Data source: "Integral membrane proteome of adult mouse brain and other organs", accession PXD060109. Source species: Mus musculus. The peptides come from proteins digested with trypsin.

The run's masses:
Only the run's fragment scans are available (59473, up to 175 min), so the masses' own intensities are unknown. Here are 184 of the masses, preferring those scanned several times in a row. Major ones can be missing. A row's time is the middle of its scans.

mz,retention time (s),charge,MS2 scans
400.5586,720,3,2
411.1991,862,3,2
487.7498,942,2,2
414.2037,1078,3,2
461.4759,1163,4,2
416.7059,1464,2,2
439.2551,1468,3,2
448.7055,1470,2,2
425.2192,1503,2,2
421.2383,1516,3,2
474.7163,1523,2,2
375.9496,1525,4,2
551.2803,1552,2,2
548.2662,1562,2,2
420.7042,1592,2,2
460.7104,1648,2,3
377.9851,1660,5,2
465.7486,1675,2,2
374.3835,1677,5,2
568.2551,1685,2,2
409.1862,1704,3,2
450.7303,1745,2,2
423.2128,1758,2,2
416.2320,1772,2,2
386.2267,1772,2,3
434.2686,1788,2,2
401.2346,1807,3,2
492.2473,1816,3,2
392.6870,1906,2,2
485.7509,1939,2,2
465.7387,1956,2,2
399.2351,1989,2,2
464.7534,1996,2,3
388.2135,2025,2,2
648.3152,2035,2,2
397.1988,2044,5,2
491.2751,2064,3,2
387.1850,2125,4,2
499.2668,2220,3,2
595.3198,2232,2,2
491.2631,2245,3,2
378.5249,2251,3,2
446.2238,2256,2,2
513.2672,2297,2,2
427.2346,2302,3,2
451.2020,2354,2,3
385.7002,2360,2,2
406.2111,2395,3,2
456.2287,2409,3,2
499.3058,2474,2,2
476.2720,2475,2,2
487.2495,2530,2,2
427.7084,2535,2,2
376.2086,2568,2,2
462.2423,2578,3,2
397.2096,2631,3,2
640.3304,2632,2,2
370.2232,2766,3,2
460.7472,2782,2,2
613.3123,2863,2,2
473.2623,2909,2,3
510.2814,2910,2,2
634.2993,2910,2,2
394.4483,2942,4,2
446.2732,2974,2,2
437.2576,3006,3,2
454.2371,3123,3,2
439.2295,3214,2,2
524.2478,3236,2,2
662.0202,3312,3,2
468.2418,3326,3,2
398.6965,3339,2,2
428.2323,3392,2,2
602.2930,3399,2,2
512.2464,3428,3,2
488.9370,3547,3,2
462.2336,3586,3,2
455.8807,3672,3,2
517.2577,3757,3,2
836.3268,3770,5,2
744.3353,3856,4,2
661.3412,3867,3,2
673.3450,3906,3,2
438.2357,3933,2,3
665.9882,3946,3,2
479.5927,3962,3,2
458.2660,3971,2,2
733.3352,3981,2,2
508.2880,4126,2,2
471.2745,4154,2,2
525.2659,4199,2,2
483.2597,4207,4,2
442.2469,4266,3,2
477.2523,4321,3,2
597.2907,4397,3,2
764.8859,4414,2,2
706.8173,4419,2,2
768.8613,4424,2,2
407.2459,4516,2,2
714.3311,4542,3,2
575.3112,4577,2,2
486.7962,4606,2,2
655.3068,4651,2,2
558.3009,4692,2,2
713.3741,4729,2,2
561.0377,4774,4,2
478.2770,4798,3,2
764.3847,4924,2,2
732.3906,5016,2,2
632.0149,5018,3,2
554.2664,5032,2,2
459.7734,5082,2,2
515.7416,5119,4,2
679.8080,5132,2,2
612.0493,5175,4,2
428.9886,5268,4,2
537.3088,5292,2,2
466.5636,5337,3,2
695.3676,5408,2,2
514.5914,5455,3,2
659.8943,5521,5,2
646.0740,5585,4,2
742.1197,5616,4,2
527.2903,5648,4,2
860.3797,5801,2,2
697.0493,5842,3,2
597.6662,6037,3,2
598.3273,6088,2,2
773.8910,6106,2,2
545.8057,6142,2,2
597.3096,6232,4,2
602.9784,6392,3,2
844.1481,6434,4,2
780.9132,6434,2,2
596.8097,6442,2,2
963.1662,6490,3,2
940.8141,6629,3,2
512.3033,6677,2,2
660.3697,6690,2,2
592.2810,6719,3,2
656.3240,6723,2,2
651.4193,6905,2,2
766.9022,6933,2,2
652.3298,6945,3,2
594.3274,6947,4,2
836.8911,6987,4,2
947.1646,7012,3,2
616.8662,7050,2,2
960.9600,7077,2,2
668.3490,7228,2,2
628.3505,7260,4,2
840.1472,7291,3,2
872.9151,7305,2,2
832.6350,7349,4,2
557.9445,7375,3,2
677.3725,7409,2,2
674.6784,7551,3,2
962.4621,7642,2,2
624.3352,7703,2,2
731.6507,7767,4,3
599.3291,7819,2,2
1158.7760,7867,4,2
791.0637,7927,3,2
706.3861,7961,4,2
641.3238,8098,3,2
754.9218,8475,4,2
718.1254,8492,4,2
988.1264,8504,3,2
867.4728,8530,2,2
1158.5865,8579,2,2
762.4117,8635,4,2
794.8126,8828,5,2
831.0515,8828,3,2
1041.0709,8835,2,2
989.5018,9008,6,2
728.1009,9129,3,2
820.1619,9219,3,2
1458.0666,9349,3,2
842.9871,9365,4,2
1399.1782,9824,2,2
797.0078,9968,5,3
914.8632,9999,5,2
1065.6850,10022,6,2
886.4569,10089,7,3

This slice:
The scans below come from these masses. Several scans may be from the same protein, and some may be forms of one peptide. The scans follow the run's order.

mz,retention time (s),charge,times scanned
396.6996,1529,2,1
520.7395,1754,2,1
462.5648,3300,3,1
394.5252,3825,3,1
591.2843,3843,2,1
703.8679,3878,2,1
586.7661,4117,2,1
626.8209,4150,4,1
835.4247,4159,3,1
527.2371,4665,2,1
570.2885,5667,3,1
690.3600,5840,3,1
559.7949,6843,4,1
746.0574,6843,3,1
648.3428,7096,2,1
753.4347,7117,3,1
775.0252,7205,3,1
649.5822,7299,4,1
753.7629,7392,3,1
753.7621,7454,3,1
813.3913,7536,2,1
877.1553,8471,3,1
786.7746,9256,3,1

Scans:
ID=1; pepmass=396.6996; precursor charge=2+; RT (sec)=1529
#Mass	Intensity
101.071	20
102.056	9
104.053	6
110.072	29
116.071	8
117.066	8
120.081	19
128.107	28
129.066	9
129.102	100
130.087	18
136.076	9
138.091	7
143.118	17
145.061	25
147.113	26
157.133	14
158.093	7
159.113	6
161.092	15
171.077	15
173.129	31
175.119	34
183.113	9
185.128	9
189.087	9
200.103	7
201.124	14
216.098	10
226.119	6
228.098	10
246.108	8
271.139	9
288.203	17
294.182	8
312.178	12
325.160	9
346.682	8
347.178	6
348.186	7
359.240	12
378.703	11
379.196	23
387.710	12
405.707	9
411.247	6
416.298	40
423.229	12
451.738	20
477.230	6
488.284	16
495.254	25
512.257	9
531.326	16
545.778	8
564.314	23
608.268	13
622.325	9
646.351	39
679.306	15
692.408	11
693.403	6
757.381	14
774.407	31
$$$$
Proposed peptide: LAMESNK
Probability: 90%
Protein: Harmonin (Ush1c, Q9ES64)
Matched peaks: 102.06: imm. E | 104.05: imm. M | 129.10: y(1)-H2O | 130.09: y(1)-NH3 | 147.11: y(1) | 157.13: a(2) | 185.13: b(2) | 348.19: y(3) | 477.23: y(4) | 608.27: y(5) | 679.31: y(6)

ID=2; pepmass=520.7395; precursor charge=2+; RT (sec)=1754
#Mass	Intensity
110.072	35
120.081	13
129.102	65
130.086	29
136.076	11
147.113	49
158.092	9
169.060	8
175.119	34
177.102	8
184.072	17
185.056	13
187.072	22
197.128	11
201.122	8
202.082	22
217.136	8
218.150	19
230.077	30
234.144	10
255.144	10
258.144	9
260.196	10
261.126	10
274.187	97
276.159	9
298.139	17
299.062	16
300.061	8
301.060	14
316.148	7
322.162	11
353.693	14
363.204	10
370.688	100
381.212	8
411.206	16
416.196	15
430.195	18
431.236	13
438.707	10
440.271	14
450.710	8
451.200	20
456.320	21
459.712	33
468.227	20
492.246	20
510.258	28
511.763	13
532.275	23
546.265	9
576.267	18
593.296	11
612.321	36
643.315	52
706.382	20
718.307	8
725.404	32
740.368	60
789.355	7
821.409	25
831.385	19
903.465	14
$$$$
Proposed peptide: no reliable match

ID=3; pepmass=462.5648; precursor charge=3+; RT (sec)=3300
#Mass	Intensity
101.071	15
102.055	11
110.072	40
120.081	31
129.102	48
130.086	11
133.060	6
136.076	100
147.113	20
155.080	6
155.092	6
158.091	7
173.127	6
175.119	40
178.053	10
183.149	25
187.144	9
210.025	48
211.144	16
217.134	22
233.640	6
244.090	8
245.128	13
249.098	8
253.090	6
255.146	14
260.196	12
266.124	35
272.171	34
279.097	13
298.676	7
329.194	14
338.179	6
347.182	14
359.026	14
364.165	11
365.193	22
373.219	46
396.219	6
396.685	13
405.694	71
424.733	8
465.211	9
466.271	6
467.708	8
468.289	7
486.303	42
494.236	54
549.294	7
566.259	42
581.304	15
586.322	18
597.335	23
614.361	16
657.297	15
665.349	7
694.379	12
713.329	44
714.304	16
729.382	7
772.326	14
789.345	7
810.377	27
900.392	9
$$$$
Proposed peptide: HQVEYDQLTPR
Probability: 99%
Protein: Harmonin (Ush1c, Q9ES64)
Matched peaks: 101.07: imm. Q | 102.06: imm. E | 110.07: imm. H | 136.08: imm. Y | 158.09: y(1)-NH3 | 175.12: y(1) | 244.09: internal DQ | 249.10: b(2)-NH3 | 255.15: y(2)-NH3 | 266.12: b(2) | 272.17: y(2) | 279.10: internal YD | 298.68: y(5)-H2O++ | 347.18: b(3)-H2O | 365.19: b(3) | 373.22: y(3) | 468.29: y(4)-H2O | 486.30: y(4) | 494.24: b(4) | 597.34: y(5)-NH3 | 614.36: y(5) | 657.30: b(5) | 729.38: y(6) | 772.33: b(6) | 900.39: b(7)

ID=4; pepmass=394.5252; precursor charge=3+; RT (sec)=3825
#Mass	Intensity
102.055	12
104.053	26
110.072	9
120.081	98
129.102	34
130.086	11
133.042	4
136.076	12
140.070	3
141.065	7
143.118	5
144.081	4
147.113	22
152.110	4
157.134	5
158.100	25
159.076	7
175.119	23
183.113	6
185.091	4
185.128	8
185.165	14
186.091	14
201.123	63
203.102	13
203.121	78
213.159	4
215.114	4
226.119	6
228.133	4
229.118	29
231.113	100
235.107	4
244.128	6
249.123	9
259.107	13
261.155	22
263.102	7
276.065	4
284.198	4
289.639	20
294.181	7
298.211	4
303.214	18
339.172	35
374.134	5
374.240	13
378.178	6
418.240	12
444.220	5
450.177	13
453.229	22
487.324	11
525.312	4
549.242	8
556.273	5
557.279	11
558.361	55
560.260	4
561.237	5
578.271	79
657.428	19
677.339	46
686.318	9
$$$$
Proposed peptide: EFDLVC[+57.0215]DRK
Probability: 99%
Protein: Solute carrier family 22 member 13 (Slc22a13, Q6A4L0)
Matched peaks: 102.06: a(1) | 120.08: imm. F | 129.10: y(1)-H2O | 130.09: y(1)-NH3 | 133.04: imm. C(cam) | 147.11: y(1) | 152.11: y(2)++ | 249.12: a(2) | 259.11: b(2)-H2O | 289.64: y(4)++ | 303.21: y(2) | 339.17: y(5)++ | 374.13: b(3)-H2O | 418.24: y(3) | 444.22: y(7)-H2O++ | 453.23: y(7)++ | 560.26: y(4)-H2O | 578.27: y(4) | 677.34: y(5)
Likely interfering peptide: MVALLNK, 2+, precursor 394.74. Ions: 261.16: y(2) | 374.24: y(3) | 487.32: y(4) | 558.36: y(5) | 657.43: y(6)

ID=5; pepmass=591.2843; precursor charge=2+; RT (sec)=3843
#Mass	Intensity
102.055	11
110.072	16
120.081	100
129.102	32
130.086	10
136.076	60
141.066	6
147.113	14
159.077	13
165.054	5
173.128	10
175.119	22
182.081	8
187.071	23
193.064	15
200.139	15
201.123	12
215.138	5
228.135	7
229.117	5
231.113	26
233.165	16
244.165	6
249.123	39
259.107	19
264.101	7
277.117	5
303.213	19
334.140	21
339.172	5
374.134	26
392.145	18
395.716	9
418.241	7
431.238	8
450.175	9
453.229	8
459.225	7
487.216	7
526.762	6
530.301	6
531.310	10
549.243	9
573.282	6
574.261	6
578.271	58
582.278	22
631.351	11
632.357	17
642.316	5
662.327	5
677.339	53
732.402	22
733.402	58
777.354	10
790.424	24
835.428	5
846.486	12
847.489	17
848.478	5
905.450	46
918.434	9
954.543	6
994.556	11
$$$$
Same neutral mass as scan 4, at another charge and at about the same time. Recurring here: scan 4's y(1), y(2), y(3), y(4), y(5), y(5)++ and y(7)++.
Proposed peptide: EFDLVC[+57.0215]DRK
Probability: 99%
Protein: Solute carrier family 22 member 13 (Slc22a13, Q6A4L0)
Matched peaks: 102.06: a(1) | 120.08: imm. F | 129.10: y(1)-H2O | 130.09: y(1)-NH3 | 147.11: y(1) | 201.12: internal DL-CO | 229.12: internal DL | 249.12: a(2) | 259.11: b(2)-H2O | 277.12: b(2) | 303.21: y(2) | 339.17: y(5)++ | 374.13: b(3)-H2O | 392.15: b(3) | 395.72: y(6)++ | 418.24: y(3) | 453.23: y(7)++ | 487.22: b(4)-H2O | 526.76: y(8)++ | 578.27: y(4) | 582.28: precursor-H2O++ | 677.34: y(5) | 790.42: y(6) | 905.45: y(7)

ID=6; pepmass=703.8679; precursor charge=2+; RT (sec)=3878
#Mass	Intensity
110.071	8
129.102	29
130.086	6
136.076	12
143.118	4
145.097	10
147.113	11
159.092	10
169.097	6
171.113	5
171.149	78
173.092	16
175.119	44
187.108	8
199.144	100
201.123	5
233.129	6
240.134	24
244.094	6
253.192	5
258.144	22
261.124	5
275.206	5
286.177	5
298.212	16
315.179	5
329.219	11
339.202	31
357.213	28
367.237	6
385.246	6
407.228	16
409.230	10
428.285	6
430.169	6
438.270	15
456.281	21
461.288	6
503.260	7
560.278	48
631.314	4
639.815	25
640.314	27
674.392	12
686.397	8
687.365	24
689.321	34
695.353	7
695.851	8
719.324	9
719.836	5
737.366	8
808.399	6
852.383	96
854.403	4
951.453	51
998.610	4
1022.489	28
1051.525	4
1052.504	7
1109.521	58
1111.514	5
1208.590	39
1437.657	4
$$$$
Proposed peptide: VVVSAVYEGGAAER
Probability: 99%
Protein: Harmonin (Ush1c, Q9ES64)
Matched peaks: 136.08: imm. Y | 143.12: internal AV-CO | 169.10: internal VS-H2O | 171.11: internal AV | 171.15: a(2) | 175.12: y(1) | 187.11: internal VS | 199.14: b(2) | 240.13: internal VSA-H2O | 244.09: internal EGG | 258.14: internal VSA | 286.18: internal VVS | 298.21: b(3) | 357.21: internal VVSA | 367.24: b(4)-H2O | 385.25: b(4) | 428.29: a(5) | 438.27: b(5)-H2O | 456.28: b(5) | 503.26: y(5) | 560.28: y(6) | 689.32: y(7) | 695.35: precursor-NH3++ | 695.85: precursor-NH3++ M+1 | 852.38: y(8) | 951.45: y(9) | 1022.49: y(10) | 1109.52: y(11) | 1208.59: y(12)

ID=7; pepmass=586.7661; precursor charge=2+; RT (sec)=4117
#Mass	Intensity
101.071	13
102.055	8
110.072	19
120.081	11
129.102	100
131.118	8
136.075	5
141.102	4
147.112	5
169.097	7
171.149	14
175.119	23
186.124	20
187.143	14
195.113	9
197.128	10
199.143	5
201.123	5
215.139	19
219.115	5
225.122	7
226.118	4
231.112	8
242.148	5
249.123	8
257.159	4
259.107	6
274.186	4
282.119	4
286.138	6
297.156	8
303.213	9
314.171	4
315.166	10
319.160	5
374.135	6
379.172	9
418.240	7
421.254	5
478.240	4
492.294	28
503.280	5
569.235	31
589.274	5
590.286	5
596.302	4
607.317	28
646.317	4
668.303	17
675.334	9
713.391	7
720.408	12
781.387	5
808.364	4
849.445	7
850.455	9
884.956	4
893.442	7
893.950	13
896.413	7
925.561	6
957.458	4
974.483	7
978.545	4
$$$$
Against scan 4, the neutral mass is about 9.04 Da lighter. Recurring here: scan 4's y(1), y(2) and y(3). Shifted by that mass: that scan's y(4) to 569.24, y(5) to 668.30.
Proposed peptide: EFDLVC[+47.9847]DRK
Probability: 90%
Protein: Solute carrier family 22 member 13 (Slc22a13, Q6A4L0)
Matched peaks: 102.06: a(1) | 120.08: imm. F | 129.10: y(1)-H2O | 147.11: y(1) | 249.12: a(2) | 259.11: b(2)-H2O | 303.21: y(2) | 374.14: b(3)-H2O | 418.24: y(3) | 569.24: y(4) | 668.30: y(5) | 781.39: y(6) | 896.41: y(7)

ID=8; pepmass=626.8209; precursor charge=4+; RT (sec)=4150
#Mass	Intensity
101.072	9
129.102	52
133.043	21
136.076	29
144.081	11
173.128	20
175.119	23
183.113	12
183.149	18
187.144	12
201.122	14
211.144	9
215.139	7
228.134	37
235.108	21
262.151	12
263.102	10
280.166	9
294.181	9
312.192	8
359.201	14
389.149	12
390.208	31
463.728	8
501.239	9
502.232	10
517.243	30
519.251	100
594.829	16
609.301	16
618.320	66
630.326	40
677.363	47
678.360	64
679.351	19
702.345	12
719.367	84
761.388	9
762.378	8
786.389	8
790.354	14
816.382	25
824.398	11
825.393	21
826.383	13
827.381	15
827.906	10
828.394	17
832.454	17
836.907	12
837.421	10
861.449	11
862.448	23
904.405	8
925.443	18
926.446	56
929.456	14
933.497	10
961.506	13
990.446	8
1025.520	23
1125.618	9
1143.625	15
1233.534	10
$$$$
Proposed peptide: KC[+57.0215]EVLC[+57.0215]NQSNKPITLTVEQSR
Probability: 99%
Protein: Transmembrane 9 superfamily member 4 (Tm9sf4, Q8BH24)
Matched peaks: 101.07: imm. Q | 133.04: imm. C(cam) | 173.13: internal TV-CO | 175.12: y(1) | 183.11: internal TV-H2O | 183.15: internal PI-CO | 187.14: internal IT-CO | 201.12: internal TV | 211.14: internal PI | 215.14: internal IT | 262.15: y(2) | 294.18: internal PIT-H2O | 312.19: internal PIT | 389.15: internal C[+57.0215]EV | 390.21: y(3) | 501.24: y(4)-H2O | 502.23: y(4)-NH3 | 517.24: b(4) | 519.25: y(4) | 618.32: y(5) | 630.33: b(5) | 702.35: y(6)-NH3 | 719.37: y(6) | 786.39: b(13)++ | 790.35: b(6) | 827.91: b(14)-H2O++ | 828.39: b(14)-NH3++ | 832.45: y(7) | 836.91: b(14)++ | 904.41: b(7) | 929.46: y(16)-NH3++ | 933.50: y(8) | 1125.62: y(10)-H2O | 1143.63: y(10) | 1233.53: b(10)

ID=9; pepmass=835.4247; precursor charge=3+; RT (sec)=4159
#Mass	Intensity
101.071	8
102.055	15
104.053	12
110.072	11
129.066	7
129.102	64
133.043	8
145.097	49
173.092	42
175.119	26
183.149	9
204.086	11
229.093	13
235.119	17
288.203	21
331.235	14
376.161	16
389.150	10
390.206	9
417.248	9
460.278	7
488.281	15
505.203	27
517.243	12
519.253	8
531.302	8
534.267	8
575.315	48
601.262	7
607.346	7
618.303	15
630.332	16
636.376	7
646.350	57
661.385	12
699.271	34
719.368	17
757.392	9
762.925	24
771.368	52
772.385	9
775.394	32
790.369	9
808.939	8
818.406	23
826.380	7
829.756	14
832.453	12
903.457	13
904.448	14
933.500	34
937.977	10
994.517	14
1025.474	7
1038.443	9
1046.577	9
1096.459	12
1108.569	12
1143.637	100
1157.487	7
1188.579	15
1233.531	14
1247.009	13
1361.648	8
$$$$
The same neutral mass as scan 8, in a different charge state and at about the same time. Recurring here: that scan's b(10), y(1), y(3), y(4), y(6), y(7), y(8) and y(10).
Proposed peptide: KC[+57.0215]EVLC[+57.0215]NQSNKPITLTVEQSR
Probability: 99%
Protein: Transmembrane 9 superfamily member 4 (Tm9sf4, Q8BH24)
Matched peaks: 101.07: imm. Q | 102.06: imm. E | 133.04: imm. C(cam) | 175.12: y(1) | 389.15: internal C[+57.0215]EV | 390.21: y(3) | 517.24: b(4) | 519.25: y(4) | 630.33: b(5) | 636.38: y(11)++ | 719.37: y(6) | 790.37: b(6) | 829.76: precursor-NH3+++ | 832.45: y(7) | 933.50: y(8) | 937.98: y(16)++ | 994.52: y(17)++ | 1046.58: y(9) | 1108.57: y(19)++ | 1143.64: y(10) | 1188.58: y(20)++ | 1233.53: b(10) | 1361.65: b(11)

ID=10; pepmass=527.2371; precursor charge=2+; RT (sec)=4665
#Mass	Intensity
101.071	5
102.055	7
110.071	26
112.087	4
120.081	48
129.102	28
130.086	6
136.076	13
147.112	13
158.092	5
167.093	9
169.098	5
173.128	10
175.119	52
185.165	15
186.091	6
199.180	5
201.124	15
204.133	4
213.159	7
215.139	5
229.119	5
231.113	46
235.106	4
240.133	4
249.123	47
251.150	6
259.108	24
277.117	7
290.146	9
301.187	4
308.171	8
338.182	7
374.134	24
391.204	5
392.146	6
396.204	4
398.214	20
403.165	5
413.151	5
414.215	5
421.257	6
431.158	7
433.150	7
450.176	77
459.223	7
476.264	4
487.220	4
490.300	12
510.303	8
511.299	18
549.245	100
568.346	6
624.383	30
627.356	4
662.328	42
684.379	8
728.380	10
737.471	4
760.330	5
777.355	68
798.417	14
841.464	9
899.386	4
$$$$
Compared with scan 4, the neutral mass is about 128.09 Da lighter. Moved by the same mass: that scan's y(2) to 175.12 (y(1) here), y(3) to 290.15 (y(2) here), y(4) to 450.18 (y(3) here), y(5) to 549.25 (y(4) here).
Proposed peptide: EFDLVC[+57.0215]DR
Probability: 99%
Protein: Solute carrier family 22 member 13 (Slc22a13, Q6A4L0)
Matched peaks: 102.06: a(1) | 112.09: imm. R-NH3 | 120.08: imm. F | 158.09: y(1)-NH3 | 175.12: y(1) | 201.12: internal DL-CO | 229.12: internal DL | 249.12: a(2) | 259.11: b(2)-H2O | 277.12: b(2) | 290.15: y(2) | 374.13: b(3)-H2O | 392.15: b(3) | 433.15: y(3)-NH3 | 450.18: y(3) | 487.22: b(4)-H2O | 549.25: y(4) | 662.33: y(5) | 760.33: y(6)-NH3 | 777.36: y(6)
Likely interfering peptide: VLLC[+57.0215]GPIGPK, 2+, precursor 527.31. Ions: 147.11: y(1) | 213.16: b(2) | 301.19: y(3) | 568.35: y(6) | 728.38: y(7) | 841.46: y(8)

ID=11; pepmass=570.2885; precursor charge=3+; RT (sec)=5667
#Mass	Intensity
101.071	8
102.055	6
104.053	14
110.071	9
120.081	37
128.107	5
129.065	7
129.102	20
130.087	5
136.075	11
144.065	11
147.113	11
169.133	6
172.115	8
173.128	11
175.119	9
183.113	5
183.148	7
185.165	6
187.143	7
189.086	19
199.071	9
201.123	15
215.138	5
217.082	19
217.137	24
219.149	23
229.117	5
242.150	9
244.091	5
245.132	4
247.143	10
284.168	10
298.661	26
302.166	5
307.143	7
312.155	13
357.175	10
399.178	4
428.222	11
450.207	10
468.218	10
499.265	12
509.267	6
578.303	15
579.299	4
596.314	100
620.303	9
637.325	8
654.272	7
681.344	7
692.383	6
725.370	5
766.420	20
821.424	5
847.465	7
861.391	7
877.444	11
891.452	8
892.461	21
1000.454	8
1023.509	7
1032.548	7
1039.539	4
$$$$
Proposed peptide: DTLQDLEQGLPAGSHK
Probability: 99%
Protein: Solute carrier family 22 member 13 (Slc22a13, Q6A4L0)
Matched peaks: 101.07: imm. Q | 102.06: imm. E | 110.07: imm. H | 129.07: internal AG | 129.10: y(1)-H2O | 130.09: y(1)-NH3 | 147.11: y(1) | 187.14: internal TL-CO | 189.09: a(2) | 199.07: b(2)-H2O | 201.12: internal DL-CO | 215.14: internal TL | 217.08: b(2) | 229.12: internal DL | 242.15: internal LQ | 244.09: internal QD | 284.17: y(2) | 298.66: y(6)++ | 302.17: a(3) | 312.16: b(3)-H2O | 357.18: internal LQD | 428.22: y(4) | 450.21: internal PAGSH | 499.27: y(5) | 578.30: y(6)-H2O | 596.31: y(6) | 681.34: y(13)-H2O++ | 692.38: y(7)-NH3 | 766.42: y(8) | 877.44: y(9)-NH3 | 1000.45: b(9) | 1023.51: y(10)

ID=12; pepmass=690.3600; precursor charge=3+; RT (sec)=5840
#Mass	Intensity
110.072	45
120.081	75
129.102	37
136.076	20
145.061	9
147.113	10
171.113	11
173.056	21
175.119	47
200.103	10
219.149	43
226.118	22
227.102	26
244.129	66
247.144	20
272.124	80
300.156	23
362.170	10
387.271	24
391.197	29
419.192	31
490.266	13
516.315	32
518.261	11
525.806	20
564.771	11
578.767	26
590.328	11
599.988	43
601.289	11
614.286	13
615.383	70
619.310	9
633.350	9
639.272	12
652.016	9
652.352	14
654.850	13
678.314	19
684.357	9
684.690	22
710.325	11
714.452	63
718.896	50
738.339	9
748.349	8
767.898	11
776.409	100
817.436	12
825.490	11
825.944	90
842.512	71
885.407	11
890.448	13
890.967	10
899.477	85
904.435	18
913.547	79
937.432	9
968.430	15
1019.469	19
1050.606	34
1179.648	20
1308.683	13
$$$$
Proposed peptide: no reliable match

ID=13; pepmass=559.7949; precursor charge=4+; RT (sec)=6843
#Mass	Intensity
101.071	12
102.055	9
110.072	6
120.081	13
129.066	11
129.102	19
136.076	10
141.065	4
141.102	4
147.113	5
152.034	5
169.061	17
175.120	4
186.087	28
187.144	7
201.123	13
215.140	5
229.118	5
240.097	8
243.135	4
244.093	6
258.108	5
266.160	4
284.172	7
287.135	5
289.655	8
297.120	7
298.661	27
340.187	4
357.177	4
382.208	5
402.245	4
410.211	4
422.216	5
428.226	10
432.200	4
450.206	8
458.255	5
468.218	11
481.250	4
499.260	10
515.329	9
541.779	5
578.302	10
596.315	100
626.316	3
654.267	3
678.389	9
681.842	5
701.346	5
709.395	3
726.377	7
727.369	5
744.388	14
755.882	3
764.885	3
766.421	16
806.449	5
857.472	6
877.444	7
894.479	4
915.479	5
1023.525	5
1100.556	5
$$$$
Compared with scan 11, the neutral mass is about 527.31 Da heavier. Recurring here: scan 11's y(1), y(2), y(4), y(5), y(6), y(6)++, y(8) and y(10). Shifted by that mass: scan 11's b(2) to 744.39 (b(7) here).
Proposed peptide: GQTLKDTLQDLEQGLPAGSHK
Probability: 99%
Protein: Solute carrier family 22 member 13 (Slc22a13, Q6A4L0)
Matched peaks: 101.07: imm. Q | 102.06: imm. E | 110.07: imm. H | 129.07: internal AG | 129.10: y(1)-H2O | 147.11: y(1) | 169.06: b(2)-NH3 | 186.09: b(2) | 187.14: internal TL-CO | 201.12: internal DL-CO | 215.14: internal TL | 229.12: internal DL | 240.10: internal EQ-H2O | 243.14: internal LE | 244.09: internal QD | 258.11: internal EQ | 266.16: y(2)-H2O | 284.17: y(2) | 287.14: b(3) | 289.66: y(6)-H2O++ | 298.66: y(6)++ | 357.18: internal LQD | 382.21: b(4)-H2O | 410.21: y(4)-H2O | 428.23: y(4) | 450.21: internal PAGSH | 481.25: y(5)-H2O | 499.26: y(5) | 541.78: b(10)-H2O++ | 578.30: y(6)-H2O | 596.32: y(6) | 626.32: y(12)++ | 681.84: y(13)-NH3++ | 709.40: y(7) | 726.38: b(7)-H2O | 744.39: b(7) | 766.42: y(8) | 857.47: b(8) | 877.44: y(9)-NH3 | 894.48: y(9) | 1023.53: y(10) | 1100.56: b(10)

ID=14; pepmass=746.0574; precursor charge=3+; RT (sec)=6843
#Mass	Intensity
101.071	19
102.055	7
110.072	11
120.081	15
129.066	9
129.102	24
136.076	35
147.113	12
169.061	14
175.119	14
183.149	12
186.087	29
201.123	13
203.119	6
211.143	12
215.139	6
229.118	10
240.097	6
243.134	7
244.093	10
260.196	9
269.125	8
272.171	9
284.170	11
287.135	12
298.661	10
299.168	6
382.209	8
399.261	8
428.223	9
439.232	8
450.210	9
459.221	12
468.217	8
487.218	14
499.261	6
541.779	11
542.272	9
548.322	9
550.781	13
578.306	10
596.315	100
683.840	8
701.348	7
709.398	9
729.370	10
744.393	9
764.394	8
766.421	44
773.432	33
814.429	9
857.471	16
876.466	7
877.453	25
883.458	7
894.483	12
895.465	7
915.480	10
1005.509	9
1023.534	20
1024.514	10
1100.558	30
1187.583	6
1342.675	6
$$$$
Same neutral mass as scan 13, at another charge and at about the same time. Shared peaks include that scan's y(4), y(5), y(6), y(6)++, y(7), y(8), y(9) and y(10).
Proposed peptide: GQTLKDTLQDLEQGLPAGSHK
Probability: 99%
Protein: Solute carrier family 22 member 13 (Slc22a13, Q6A4L0)
Matched peaks: 101.07: imm. Q | 102.06: imm. E | 110.07: imm. H | 129.07: internal AG | 129.10: y(1)-H2O | 147.11: y(1) | 169.06: b(2)-NH3 | 183.15: internal LP-CO | 186.09: b(2) | 201.12: internal DL-CO | 211.14: internal LP | 215.14: internal TL | 229.12: internal DL | 243.13: internal LE | 244.09: internal QD | 269.13: b(3)-H2O | 284.17: y(2) | 287.14: b(3) | 298.66: y(6)++ | 382.21: b(4)-H2O | 428.22: y(4) | 439.23: y(9)-NH3++ | 450.21: internal PAGSH | 499.26: y(5) | 541.78: b(10)-H2O++ | 542.27: b(10)-NH3++ | 550.78: b(10)++ | 578.31: y(6)-H2O | 596.32: y(6) | 709.40: y(7) | 744.39: b(7) | 764.39: b(14)++ | 766.42: y(8) | 857.47: b(8) | 876.47: y(9)-H2O | 877.45: y(9)-NH3 | 894.48: y(9) | 1005.51: y(10)-H2O | 1023.53: y(10) | 1100.56: b(10) | 1342.68: b(12)

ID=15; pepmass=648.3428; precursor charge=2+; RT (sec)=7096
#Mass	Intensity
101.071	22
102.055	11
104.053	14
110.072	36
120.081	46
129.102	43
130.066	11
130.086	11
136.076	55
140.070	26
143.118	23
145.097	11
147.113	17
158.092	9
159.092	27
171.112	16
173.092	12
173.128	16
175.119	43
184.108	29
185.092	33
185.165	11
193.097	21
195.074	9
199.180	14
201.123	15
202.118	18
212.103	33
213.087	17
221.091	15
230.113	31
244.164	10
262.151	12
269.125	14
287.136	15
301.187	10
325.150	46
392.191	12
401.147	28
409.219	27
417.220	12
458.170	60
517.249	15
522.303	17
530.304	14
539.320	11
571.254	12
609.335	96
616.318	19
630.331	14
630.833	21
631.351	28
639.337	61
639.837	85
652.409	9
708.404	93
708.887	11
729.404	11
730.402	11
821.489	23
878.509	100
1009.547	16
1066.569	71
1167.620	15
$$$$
Proposed peptide: QTGMGLVSIFSR
Probability: 99%
Protein: Solute carrier family 22 member 13 (Slc22a13, Q6A4L0)
Matched peaks: 101.07: a(1) | 104.05: imm. M | 120.08: imm. F | 143.12: internal GL-CO | 158.09: y(1)-NH3 | 171.11: internal GL | 173.13: internal SI-CO | 175.12: y(1) | 201.12: internal SI | 202.12: a(2) | 212.10: b(2)-H2O | 213.09: b(2)-NH3 | 230.11: b(2) | 262.15: y(2) | 269.13: b(3)-H2O | 287.14: b(3) | 392.19: y(3)-NH3 | 401.15: b(4)-NH3 | 409.22: y(3) | 458.17: b(5)-NH3 | 522.30: y(4) | 571.25: b(6)-NH3 | 609.34: y(5) | 639.34: precursor-H2O++ | 639.84: precursor-H2O++ M+1 | 708.40: y(6) | 821.49: y(7) | 878.51: y(8) | 1009.55: y(9) | 1066.57: y(10) | 1167.62: y(11)

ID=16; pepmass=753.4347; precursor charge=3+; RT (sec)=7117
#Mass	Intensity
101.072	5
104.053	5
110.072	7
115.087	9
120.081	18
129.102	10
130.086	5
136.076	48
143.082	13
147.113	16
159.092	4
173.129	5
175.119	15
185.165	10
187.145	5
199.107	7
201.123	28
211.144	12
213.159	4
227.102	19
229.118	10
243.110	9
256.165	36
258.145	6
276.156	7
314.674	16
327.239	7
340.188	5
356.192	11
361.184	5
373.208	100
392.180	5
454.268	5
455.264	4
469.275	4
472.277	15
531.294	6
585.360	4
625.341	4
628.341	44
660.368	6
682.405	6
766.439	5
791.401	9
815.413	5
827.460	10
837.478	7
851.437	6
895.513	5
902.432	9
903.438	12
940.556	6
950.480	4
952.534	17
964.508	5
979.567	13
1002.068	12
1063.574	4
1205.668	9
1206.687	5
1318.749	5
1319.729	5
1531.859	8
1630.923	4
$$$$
Proposed peptide: AALVNGRPLSPELLNQLVPEK
Probability: 99%
Protein: Solute carrier family 22 member 13 (Slc22a13, Q6A4L0)
Matched peaks: 101.07: imm. Q | 115.09: a(2) | 129.10: y(1)-H2O | 130.09: y(1)-NH3 | 143.08: b(2) | 147.11: y(1) | 173.13: internal LS-CO | 185.17: internal LV-CO | 199.11: internal PE-CO | 201.12: internal LS | 211.14: internal PL | 213.16: internal LV | 227.10: internal PE | 243.11: internal NQ | 256.17: b(3) | 258.15: y(2)-H2O | 276.16: y(2) | 340.19: internal PEL | 356.19: internal LNQ | 373.21: y(3) | 454.27: y(4)-H2O | 455.26: internal NQLV | 469.28: b(5) | 472.28: y(4) | 585.36: y(5) | 682.41: b(7) | 827.46: y(7) | 837.48: b(16)++ | 895.51: y(16)++ | 940.56: y(8) | 952.53: y(17)++ | 979.57: b(10) | 1002.07: y(18)++ | 1205.67: b(12) | 1318.75: b(13)

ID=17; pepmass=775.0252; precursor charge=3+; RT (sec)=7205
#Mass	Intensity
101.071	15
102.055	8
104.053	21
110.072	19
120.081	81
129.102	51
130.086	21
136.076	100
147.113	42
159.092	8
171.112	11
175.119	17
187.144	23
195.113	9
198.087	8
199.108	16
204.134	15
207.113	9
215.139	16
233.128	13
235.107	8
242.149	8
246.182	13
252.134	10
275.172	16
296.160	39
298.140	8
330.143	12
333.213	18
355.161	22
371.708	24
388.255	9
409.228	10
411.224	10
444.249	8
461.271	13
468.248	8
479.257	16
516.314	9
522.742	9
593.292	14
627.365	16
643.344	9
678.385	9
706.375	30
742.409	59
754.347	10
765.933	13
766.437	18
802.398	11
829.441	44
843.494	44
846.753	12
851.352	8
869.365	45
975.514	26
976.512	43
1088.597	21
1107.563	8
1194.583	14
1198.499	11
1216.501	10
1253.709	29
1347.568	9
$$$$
Proposed peptide: KYEEGFDPYSMFSPEQIAGK
Probability: 99%
Protein: Harmonin (Ush1c, Q9ES64)
Matched peaks: 101.07: imm. Q | 102.06: imm. E | 104.05: imm. M | 120.08: imm. F | 129.10: y(1)-H2O | 130.09: y(1)-NH3 | 136.08: imm. Y | 147.11: y(1) | 204.13: y(2) | 207.11: internal FS-CO | 235.11: internal FS | 242.15: internal QI | 275.17: y(3) | 355.16: internal PEQ | 371.71: y(7)++ | 388.26: y(4) | 468.25: internal PEQI | 516.31: y(5) | 742.41: y(7) | 754.35: b(6) | 829.44: y(8) | 851.35: b(7)-H2O | 869.37: b(7) | 976.51: y(9) | 1194.58: y(11) | 1198.50: b(10)-H2O | 1347.57: b(11)

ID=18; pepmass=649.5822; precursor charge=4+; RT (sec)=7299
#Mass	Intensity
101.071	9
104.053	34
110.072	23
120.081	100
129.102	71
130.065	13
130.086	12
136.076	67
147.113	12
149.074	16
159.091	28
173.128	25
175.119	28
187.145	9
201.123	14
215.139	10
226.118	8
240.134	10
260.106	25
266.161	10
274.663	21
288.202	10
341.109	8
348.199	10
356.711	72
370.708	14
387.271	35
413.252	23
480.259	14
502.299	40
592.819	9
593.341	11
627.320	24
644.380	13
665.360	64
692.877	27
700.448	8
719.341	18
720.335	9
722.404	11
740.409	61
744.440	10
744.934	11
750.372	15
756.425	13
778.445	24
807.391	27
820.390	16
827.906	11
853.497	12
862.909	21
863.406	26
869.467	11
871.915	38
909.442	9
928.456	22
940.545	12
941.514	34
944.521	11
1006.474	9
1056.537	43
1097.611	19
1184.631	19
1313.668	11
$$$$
Proposed peptide: HKVDFLIENDAEKDYLYDVLR
Probability: 99%
Protein: Harmonin (Ush1c, Q9ES64)
Matched peaks: 110.07: imm. H | 120.08: imm. F | 136.08: imm. Y | 175.12: y(1) | 266.16: b(2) | 288.20: y(2) | 348.20: b(3)-NH3 | 370.71: b(6)++ | 387.27: y(3) | 480.26: b(4) | 502.30: y(4) | 592.82: y(9)++ | 627.32: b(5) | 665.36: y(5) | 722.40: b(6)-H2O | 740.41: b(6) | 750.37: y(12)++ | 778.45: y(6) | 807.39: y(13)++ | 827.91: b(14)++ | 853.50: b(7) | 862.91: y(14)-H2O++ | 863.41: y(14)-NH3++ | 871.92: y(14)++ | 909.44: b(15)++ | 928.46: y(15)++ | 941.51: y(7) | 1056.54: y(8) | 1184.63: y(9) | 1313.67: y(10)

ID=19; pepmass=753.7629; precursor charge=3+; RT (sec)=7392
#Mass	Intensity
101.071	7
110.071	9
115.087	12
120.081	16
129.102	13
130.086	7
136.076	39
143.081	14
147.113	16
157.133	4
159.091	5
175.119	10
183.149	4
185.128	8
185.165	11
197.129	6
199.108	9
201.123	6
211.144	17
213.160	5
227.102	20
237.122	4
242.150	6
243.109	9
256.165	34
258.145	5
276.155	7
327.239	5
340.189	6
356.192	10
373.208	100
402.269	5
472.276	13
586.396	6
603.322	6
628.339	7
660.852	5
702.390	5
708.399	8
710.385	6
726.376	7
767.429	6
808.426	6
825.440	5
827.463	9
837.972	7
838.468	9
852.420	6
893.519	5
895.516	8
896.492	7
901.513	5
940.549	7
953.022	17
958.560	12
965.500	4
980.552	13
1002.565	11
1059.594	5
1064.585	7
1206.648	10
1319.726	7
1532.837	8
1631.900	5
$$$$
Relative to scan 16, this peptide measures about 0.98 Da heavier. Shared peaks include that scan's b(3), y(1), y(2), y(3), y(4), y(7), y(8) and y(16)++. Moved by the same mass, divided by the ion's charge: that scan's b(10) to 980.55, b(12) to 1206.65, b(13) to 1319.73, y(17)++ to 953.02, y(18)++ to 1002.57.
Proposed peptide: AALVN[+0.9840]GRPLSPELLNQLVPEK
Probability: 90%
Protein: Solute carrier family 22 member 13 (Slc22a13, Q6A4L0)
Matched peaks: 101.07: imm. Q | 115.09: a(2) | 129.10: y(1)-H2O | 130.09: y(1)-NH3 | 143.08: b(2) | 147.11: y(1) | 157.13: internal AL-CO | 183.15: internal PL-CO | 185.13: internal AL | 185.17: internal LV-CO | 197.13: internal VP | 199.11: internal PE-CO | 201.12: internal LS | 211.14: internal PL | 213.16: internal LV | 227.10: internal PE | 242.15: internal QL | 243.11: internal NQ | 256.17: b(3) | 258.15: y(2)-H2O | 276.16: y(2) | 340.19: internal PEL | 356.19: internal LNQ | 373.21: y(3) | 472.28: y(4) | 708.40: b(14)-NH3++ | 827.46: y(7) | 893.52: b(9) | 895.52: y(16)++ | 940.55: y(8) | 953.02: y(17)++ | 980.55: b(10) | 1002.57: y(18)++ | 1059.59: b(11)-H2O | 1206.65: b(12) | 1319.73: b(13)

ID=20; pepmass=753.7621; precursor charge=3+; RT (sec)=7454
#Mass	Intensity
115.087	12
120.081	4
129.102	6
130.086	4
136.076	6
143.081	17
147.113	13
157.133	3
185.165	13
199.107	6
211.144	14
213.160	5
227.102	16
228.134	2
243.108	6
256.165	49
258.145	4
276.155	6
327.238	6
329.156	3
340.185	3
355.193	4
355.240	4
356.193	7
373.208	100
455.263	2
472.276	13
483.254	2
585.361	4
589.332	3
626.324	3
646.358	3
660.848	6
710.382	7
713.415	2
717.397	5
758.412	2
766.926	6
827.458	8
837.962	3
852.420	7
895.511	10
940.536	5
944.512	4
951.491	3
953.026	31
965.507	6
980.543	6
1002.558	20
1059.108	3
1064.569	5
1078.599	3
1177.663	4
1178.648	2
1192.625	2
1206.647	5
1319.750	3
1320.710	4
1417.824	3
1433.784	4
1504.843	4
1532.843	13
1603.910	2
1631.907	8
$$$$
The same precursor as scan 19. Recurring here: that scan's y(1), y(2), y(3), y(4), y(7), y(16)++, y(17)++ and y(18)++.
Proposed peptide: AALVN[+0.9840]GRPLSPELLNQLVPEK
Probability: 98%
Protein: Solute carrier family 22 member 13 (Slc22a13, Q6A4L0)
Matched peaks: 115.09: a(2) | 129.10: y(1)-H2O | 130.09: y(1)-NH3 | 143.08: b(2) | 147.11: y(1) | 185.17: internal LV-CO | 199.11: internal PE-CO | 211.14: internal PL | 213.16: internal LV | 227.10: internal PE | 228.13: internal LN | 243.11: internal NQ | 256.17: b(3) | 258.15: y(2)-H2O | 276.16: y(2) | 329.16: internal N[+0.9840]GR | 340.19: internal PEL | 356.19: internal LNQ | 373.21: y(3) | 455.26: internal NQLV | 472.28: y(4) | 585.36: y(5) | 713.42: y(6) | 827.46: y(7) | 837.96: b(16)++ | 895.51: y(16)++ | 944.51: y(17)-NH3++ | 953.03: y(17)++ | 980.54: b(10) | 1002.56: y(18)++ | 1059.11: y(19)++ | 1178.65: a(12) | 1206.65: b(12)

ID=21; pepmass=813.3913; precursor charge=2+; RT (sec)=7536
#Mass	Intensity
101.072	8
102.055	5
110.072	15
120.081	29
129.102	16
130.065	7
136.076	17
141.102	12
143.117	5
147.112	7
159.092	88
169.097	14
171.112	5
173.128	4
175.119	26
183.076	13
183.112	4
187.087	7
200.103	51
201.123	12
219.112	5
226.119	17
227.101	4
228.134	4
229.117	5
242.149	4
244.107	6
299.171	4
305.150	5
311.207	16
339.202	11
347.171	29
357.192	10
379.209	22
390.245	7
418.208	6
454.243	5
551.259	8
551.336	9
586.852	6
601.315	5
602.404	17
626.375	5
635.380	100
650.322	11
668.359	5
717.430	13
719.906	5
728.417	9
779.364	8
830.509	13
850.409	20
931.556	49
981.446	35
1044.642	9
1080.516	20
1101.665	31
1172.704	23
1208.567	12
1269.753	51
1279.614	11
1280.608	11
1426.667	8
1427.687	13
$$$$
Proposed peptide: AQFAQVMAEVGDFGR
Probability: 99%
Protein: Solute carrier family 22 member 13 (Slc22a13, Q6A4L0)
Matched peaks: 101.07: imm. Q | 102.06: imm. E | 120.08: imm. F | 175.12: y(1) | 183.08: b(2)-NH3 | 200.10: b(2) | 299.17: internal AQV | 347.17: b(3) | 379.21: y(3) | 418.21: b(4) | 551.26: y(5) | 650.32: y(6) | 779.36: y(7) | 850.41: y(8) | 981.45: y(9) | 1080.52: y(10) | 1208.57: y(11) | 1279.61: y(12) | 1280.61: y(12) M+1 | 1426.67: y(13)

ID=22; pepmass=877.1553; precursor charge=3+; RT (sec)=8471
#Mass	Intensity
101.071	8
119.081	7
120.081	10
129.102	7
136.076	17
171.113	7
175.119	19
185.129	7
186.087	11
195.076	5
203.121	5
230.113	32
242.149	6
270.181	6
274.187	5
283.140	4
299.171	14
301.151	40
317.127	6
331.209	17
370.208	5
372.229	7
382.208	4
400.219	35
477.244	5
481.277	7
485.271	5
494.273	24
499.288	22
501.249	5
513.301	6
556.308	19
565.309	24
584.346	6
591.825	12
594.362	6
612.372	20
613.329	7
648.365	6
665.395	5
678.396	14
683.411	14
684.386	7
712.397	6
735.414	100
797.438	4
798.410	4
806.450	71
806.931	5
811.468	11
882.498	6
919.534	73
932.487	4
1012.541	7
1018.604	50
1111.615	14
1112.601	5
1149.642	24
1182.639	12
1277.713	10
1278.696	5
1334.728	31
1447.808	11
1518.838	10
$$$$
Proposed peptide: TQAVVLAQSNVALGQMVLAGLAYGVR
Probability: 99%
Protein: Solute carrier family 22 member 13 (Slc22a13, Q6A4L0)
Matched peaks: 101.07: imm. Q | 136.08: imm. Y | 171.11: internal AV | 175.12: y(1) | 185.13: internal LA | 186.09: internal GQ | 230.11: b(2) | 242.15: internal ALG | 270.18: internal AVV | 274.19: y(2) | 283.14: b(3)-H2O | 299.17: internal QAV | 301.15: b(3) | 317.13: internal GQM | 331.21: y(3) | 370.21: internal ALGQ | 382.21: b(4)-H2O | 400.22: b(4) | 477.24: y(4)-NH3 | 481.28: b(5)-H2O | 494.27: y(4) | 499.29: b(5) | 565.31: y(5) | 594.36: b(6)-H2O | 612.37: b(6) | 665.40: b(7)-H2O | 678.40: y(6) | 683.41: b(7) | 735.41: y(7) | 806.45: y(8) | 811.47: b(8) | 919.53: y(9) | 1012.54: b(10) | 1018.60: y(10) | 1111.62: b(11) | 1149.64: y(11) | 1182.64: b(12) | 1277.71: y(12) | 1278.70: b(13)-NH3 | 1334.73: y(13) | 1447.81: y(14) | 1518.84: y(15)

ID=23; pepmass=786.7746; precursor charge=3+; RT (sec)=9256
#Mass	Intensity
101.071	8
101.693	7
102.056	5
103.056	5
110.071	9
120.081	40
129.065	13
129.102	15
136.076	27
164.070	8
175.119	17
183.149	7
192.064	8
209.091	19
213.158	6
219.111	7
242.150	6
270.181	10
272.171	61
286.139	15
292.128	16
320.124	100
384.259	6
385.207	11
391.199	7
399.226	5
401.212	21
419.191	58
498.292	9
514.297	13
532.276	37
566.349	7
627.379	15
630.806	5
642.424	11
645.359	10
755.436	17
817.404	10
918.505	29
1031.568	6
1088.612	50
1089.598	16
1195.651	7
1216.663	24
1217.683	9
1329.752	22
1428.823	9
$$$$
Proposed peptide: no reliable match

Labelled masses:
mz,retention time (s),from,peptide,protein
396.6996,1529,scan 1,LAMESNK,Ush1c
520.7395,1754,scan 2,no label,-
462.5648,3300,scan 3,HQVEYDQLTPR,Ush1c
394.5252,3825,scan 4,EFDLVC[+57.0215]DRK,Slc22a13
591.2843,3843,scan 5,EFDLVC[+57.0215]DRK,Slc22a13
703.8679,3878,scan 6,VVVSAVYEGGAAER,Ush1c
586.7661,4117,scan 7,EFDLVC[+47.9847]DRK,Slc22a13
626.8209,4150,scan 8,KC[+57.0215]EVLC[+57.0215]NQSNKPITLTVEQSR,Tm9sf4
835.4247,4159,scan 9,KC[+57.0215]EVLC[+57.0215]NQSNKPITLTVEQSR,Tm9sf4
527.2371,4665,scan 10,EFDLVC[+57.0215]DR,Slc22a13
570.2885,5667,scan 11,DTLQDLEQGLPAGSHK,Slc22a13
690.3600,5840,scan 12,no label,-
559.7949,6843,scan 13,GQTLKDTLQDLEQGLPAGSHK,Slc22a13
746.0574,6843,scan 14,GQTLKDTLQDLEQGLPAGSHK,Slc22a13
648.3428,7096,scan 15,QTGMGLVSIFSR,Slc22a13
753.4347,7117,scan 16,AALVNGRPLSPELLNQLVPEK,Slc22a13
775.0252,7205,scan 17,KYEEGFDPYSMFSPEQIAGK,Ush1c
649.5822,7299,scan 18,HKVDFLIENDAEKDYLYDVLR,Ush1c
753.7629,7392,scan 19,AALVN[+0.9840]GRPLSPELLNQLVPEK,Slc22a13
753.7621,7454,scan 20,AALVN[+0.9840]GRPLSPELLNQLVPEK,Slc22a13
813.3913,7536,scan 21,AQFAQVMAEVGDFGR,Slc22a13
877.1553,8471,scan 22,TQAVVLAQSNVALGQMVLAGLAYGVR,Slc22a13
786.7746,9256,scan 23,no label,-

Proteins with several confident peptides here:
- Scans 1, 3, 6, 17 and 18: 5 peptides of Harmonin (Ush1c, Q9ES64). These scans cover residues 11-31, 70-80, 323-329, 732-751 and 779-792 of its 910 residues.
- Scans 4, 5, 7, 10, 11, 13, 14, 15, 16, 19, 20, 21 and 22: 8 peptides of Solute carrier family 22 member 13 (Slc22a13, Q6A4L0). These scans cover residues 2-16, 126-134, 223-248, 294-314, 450-461 and 504-524 of its 551 residues.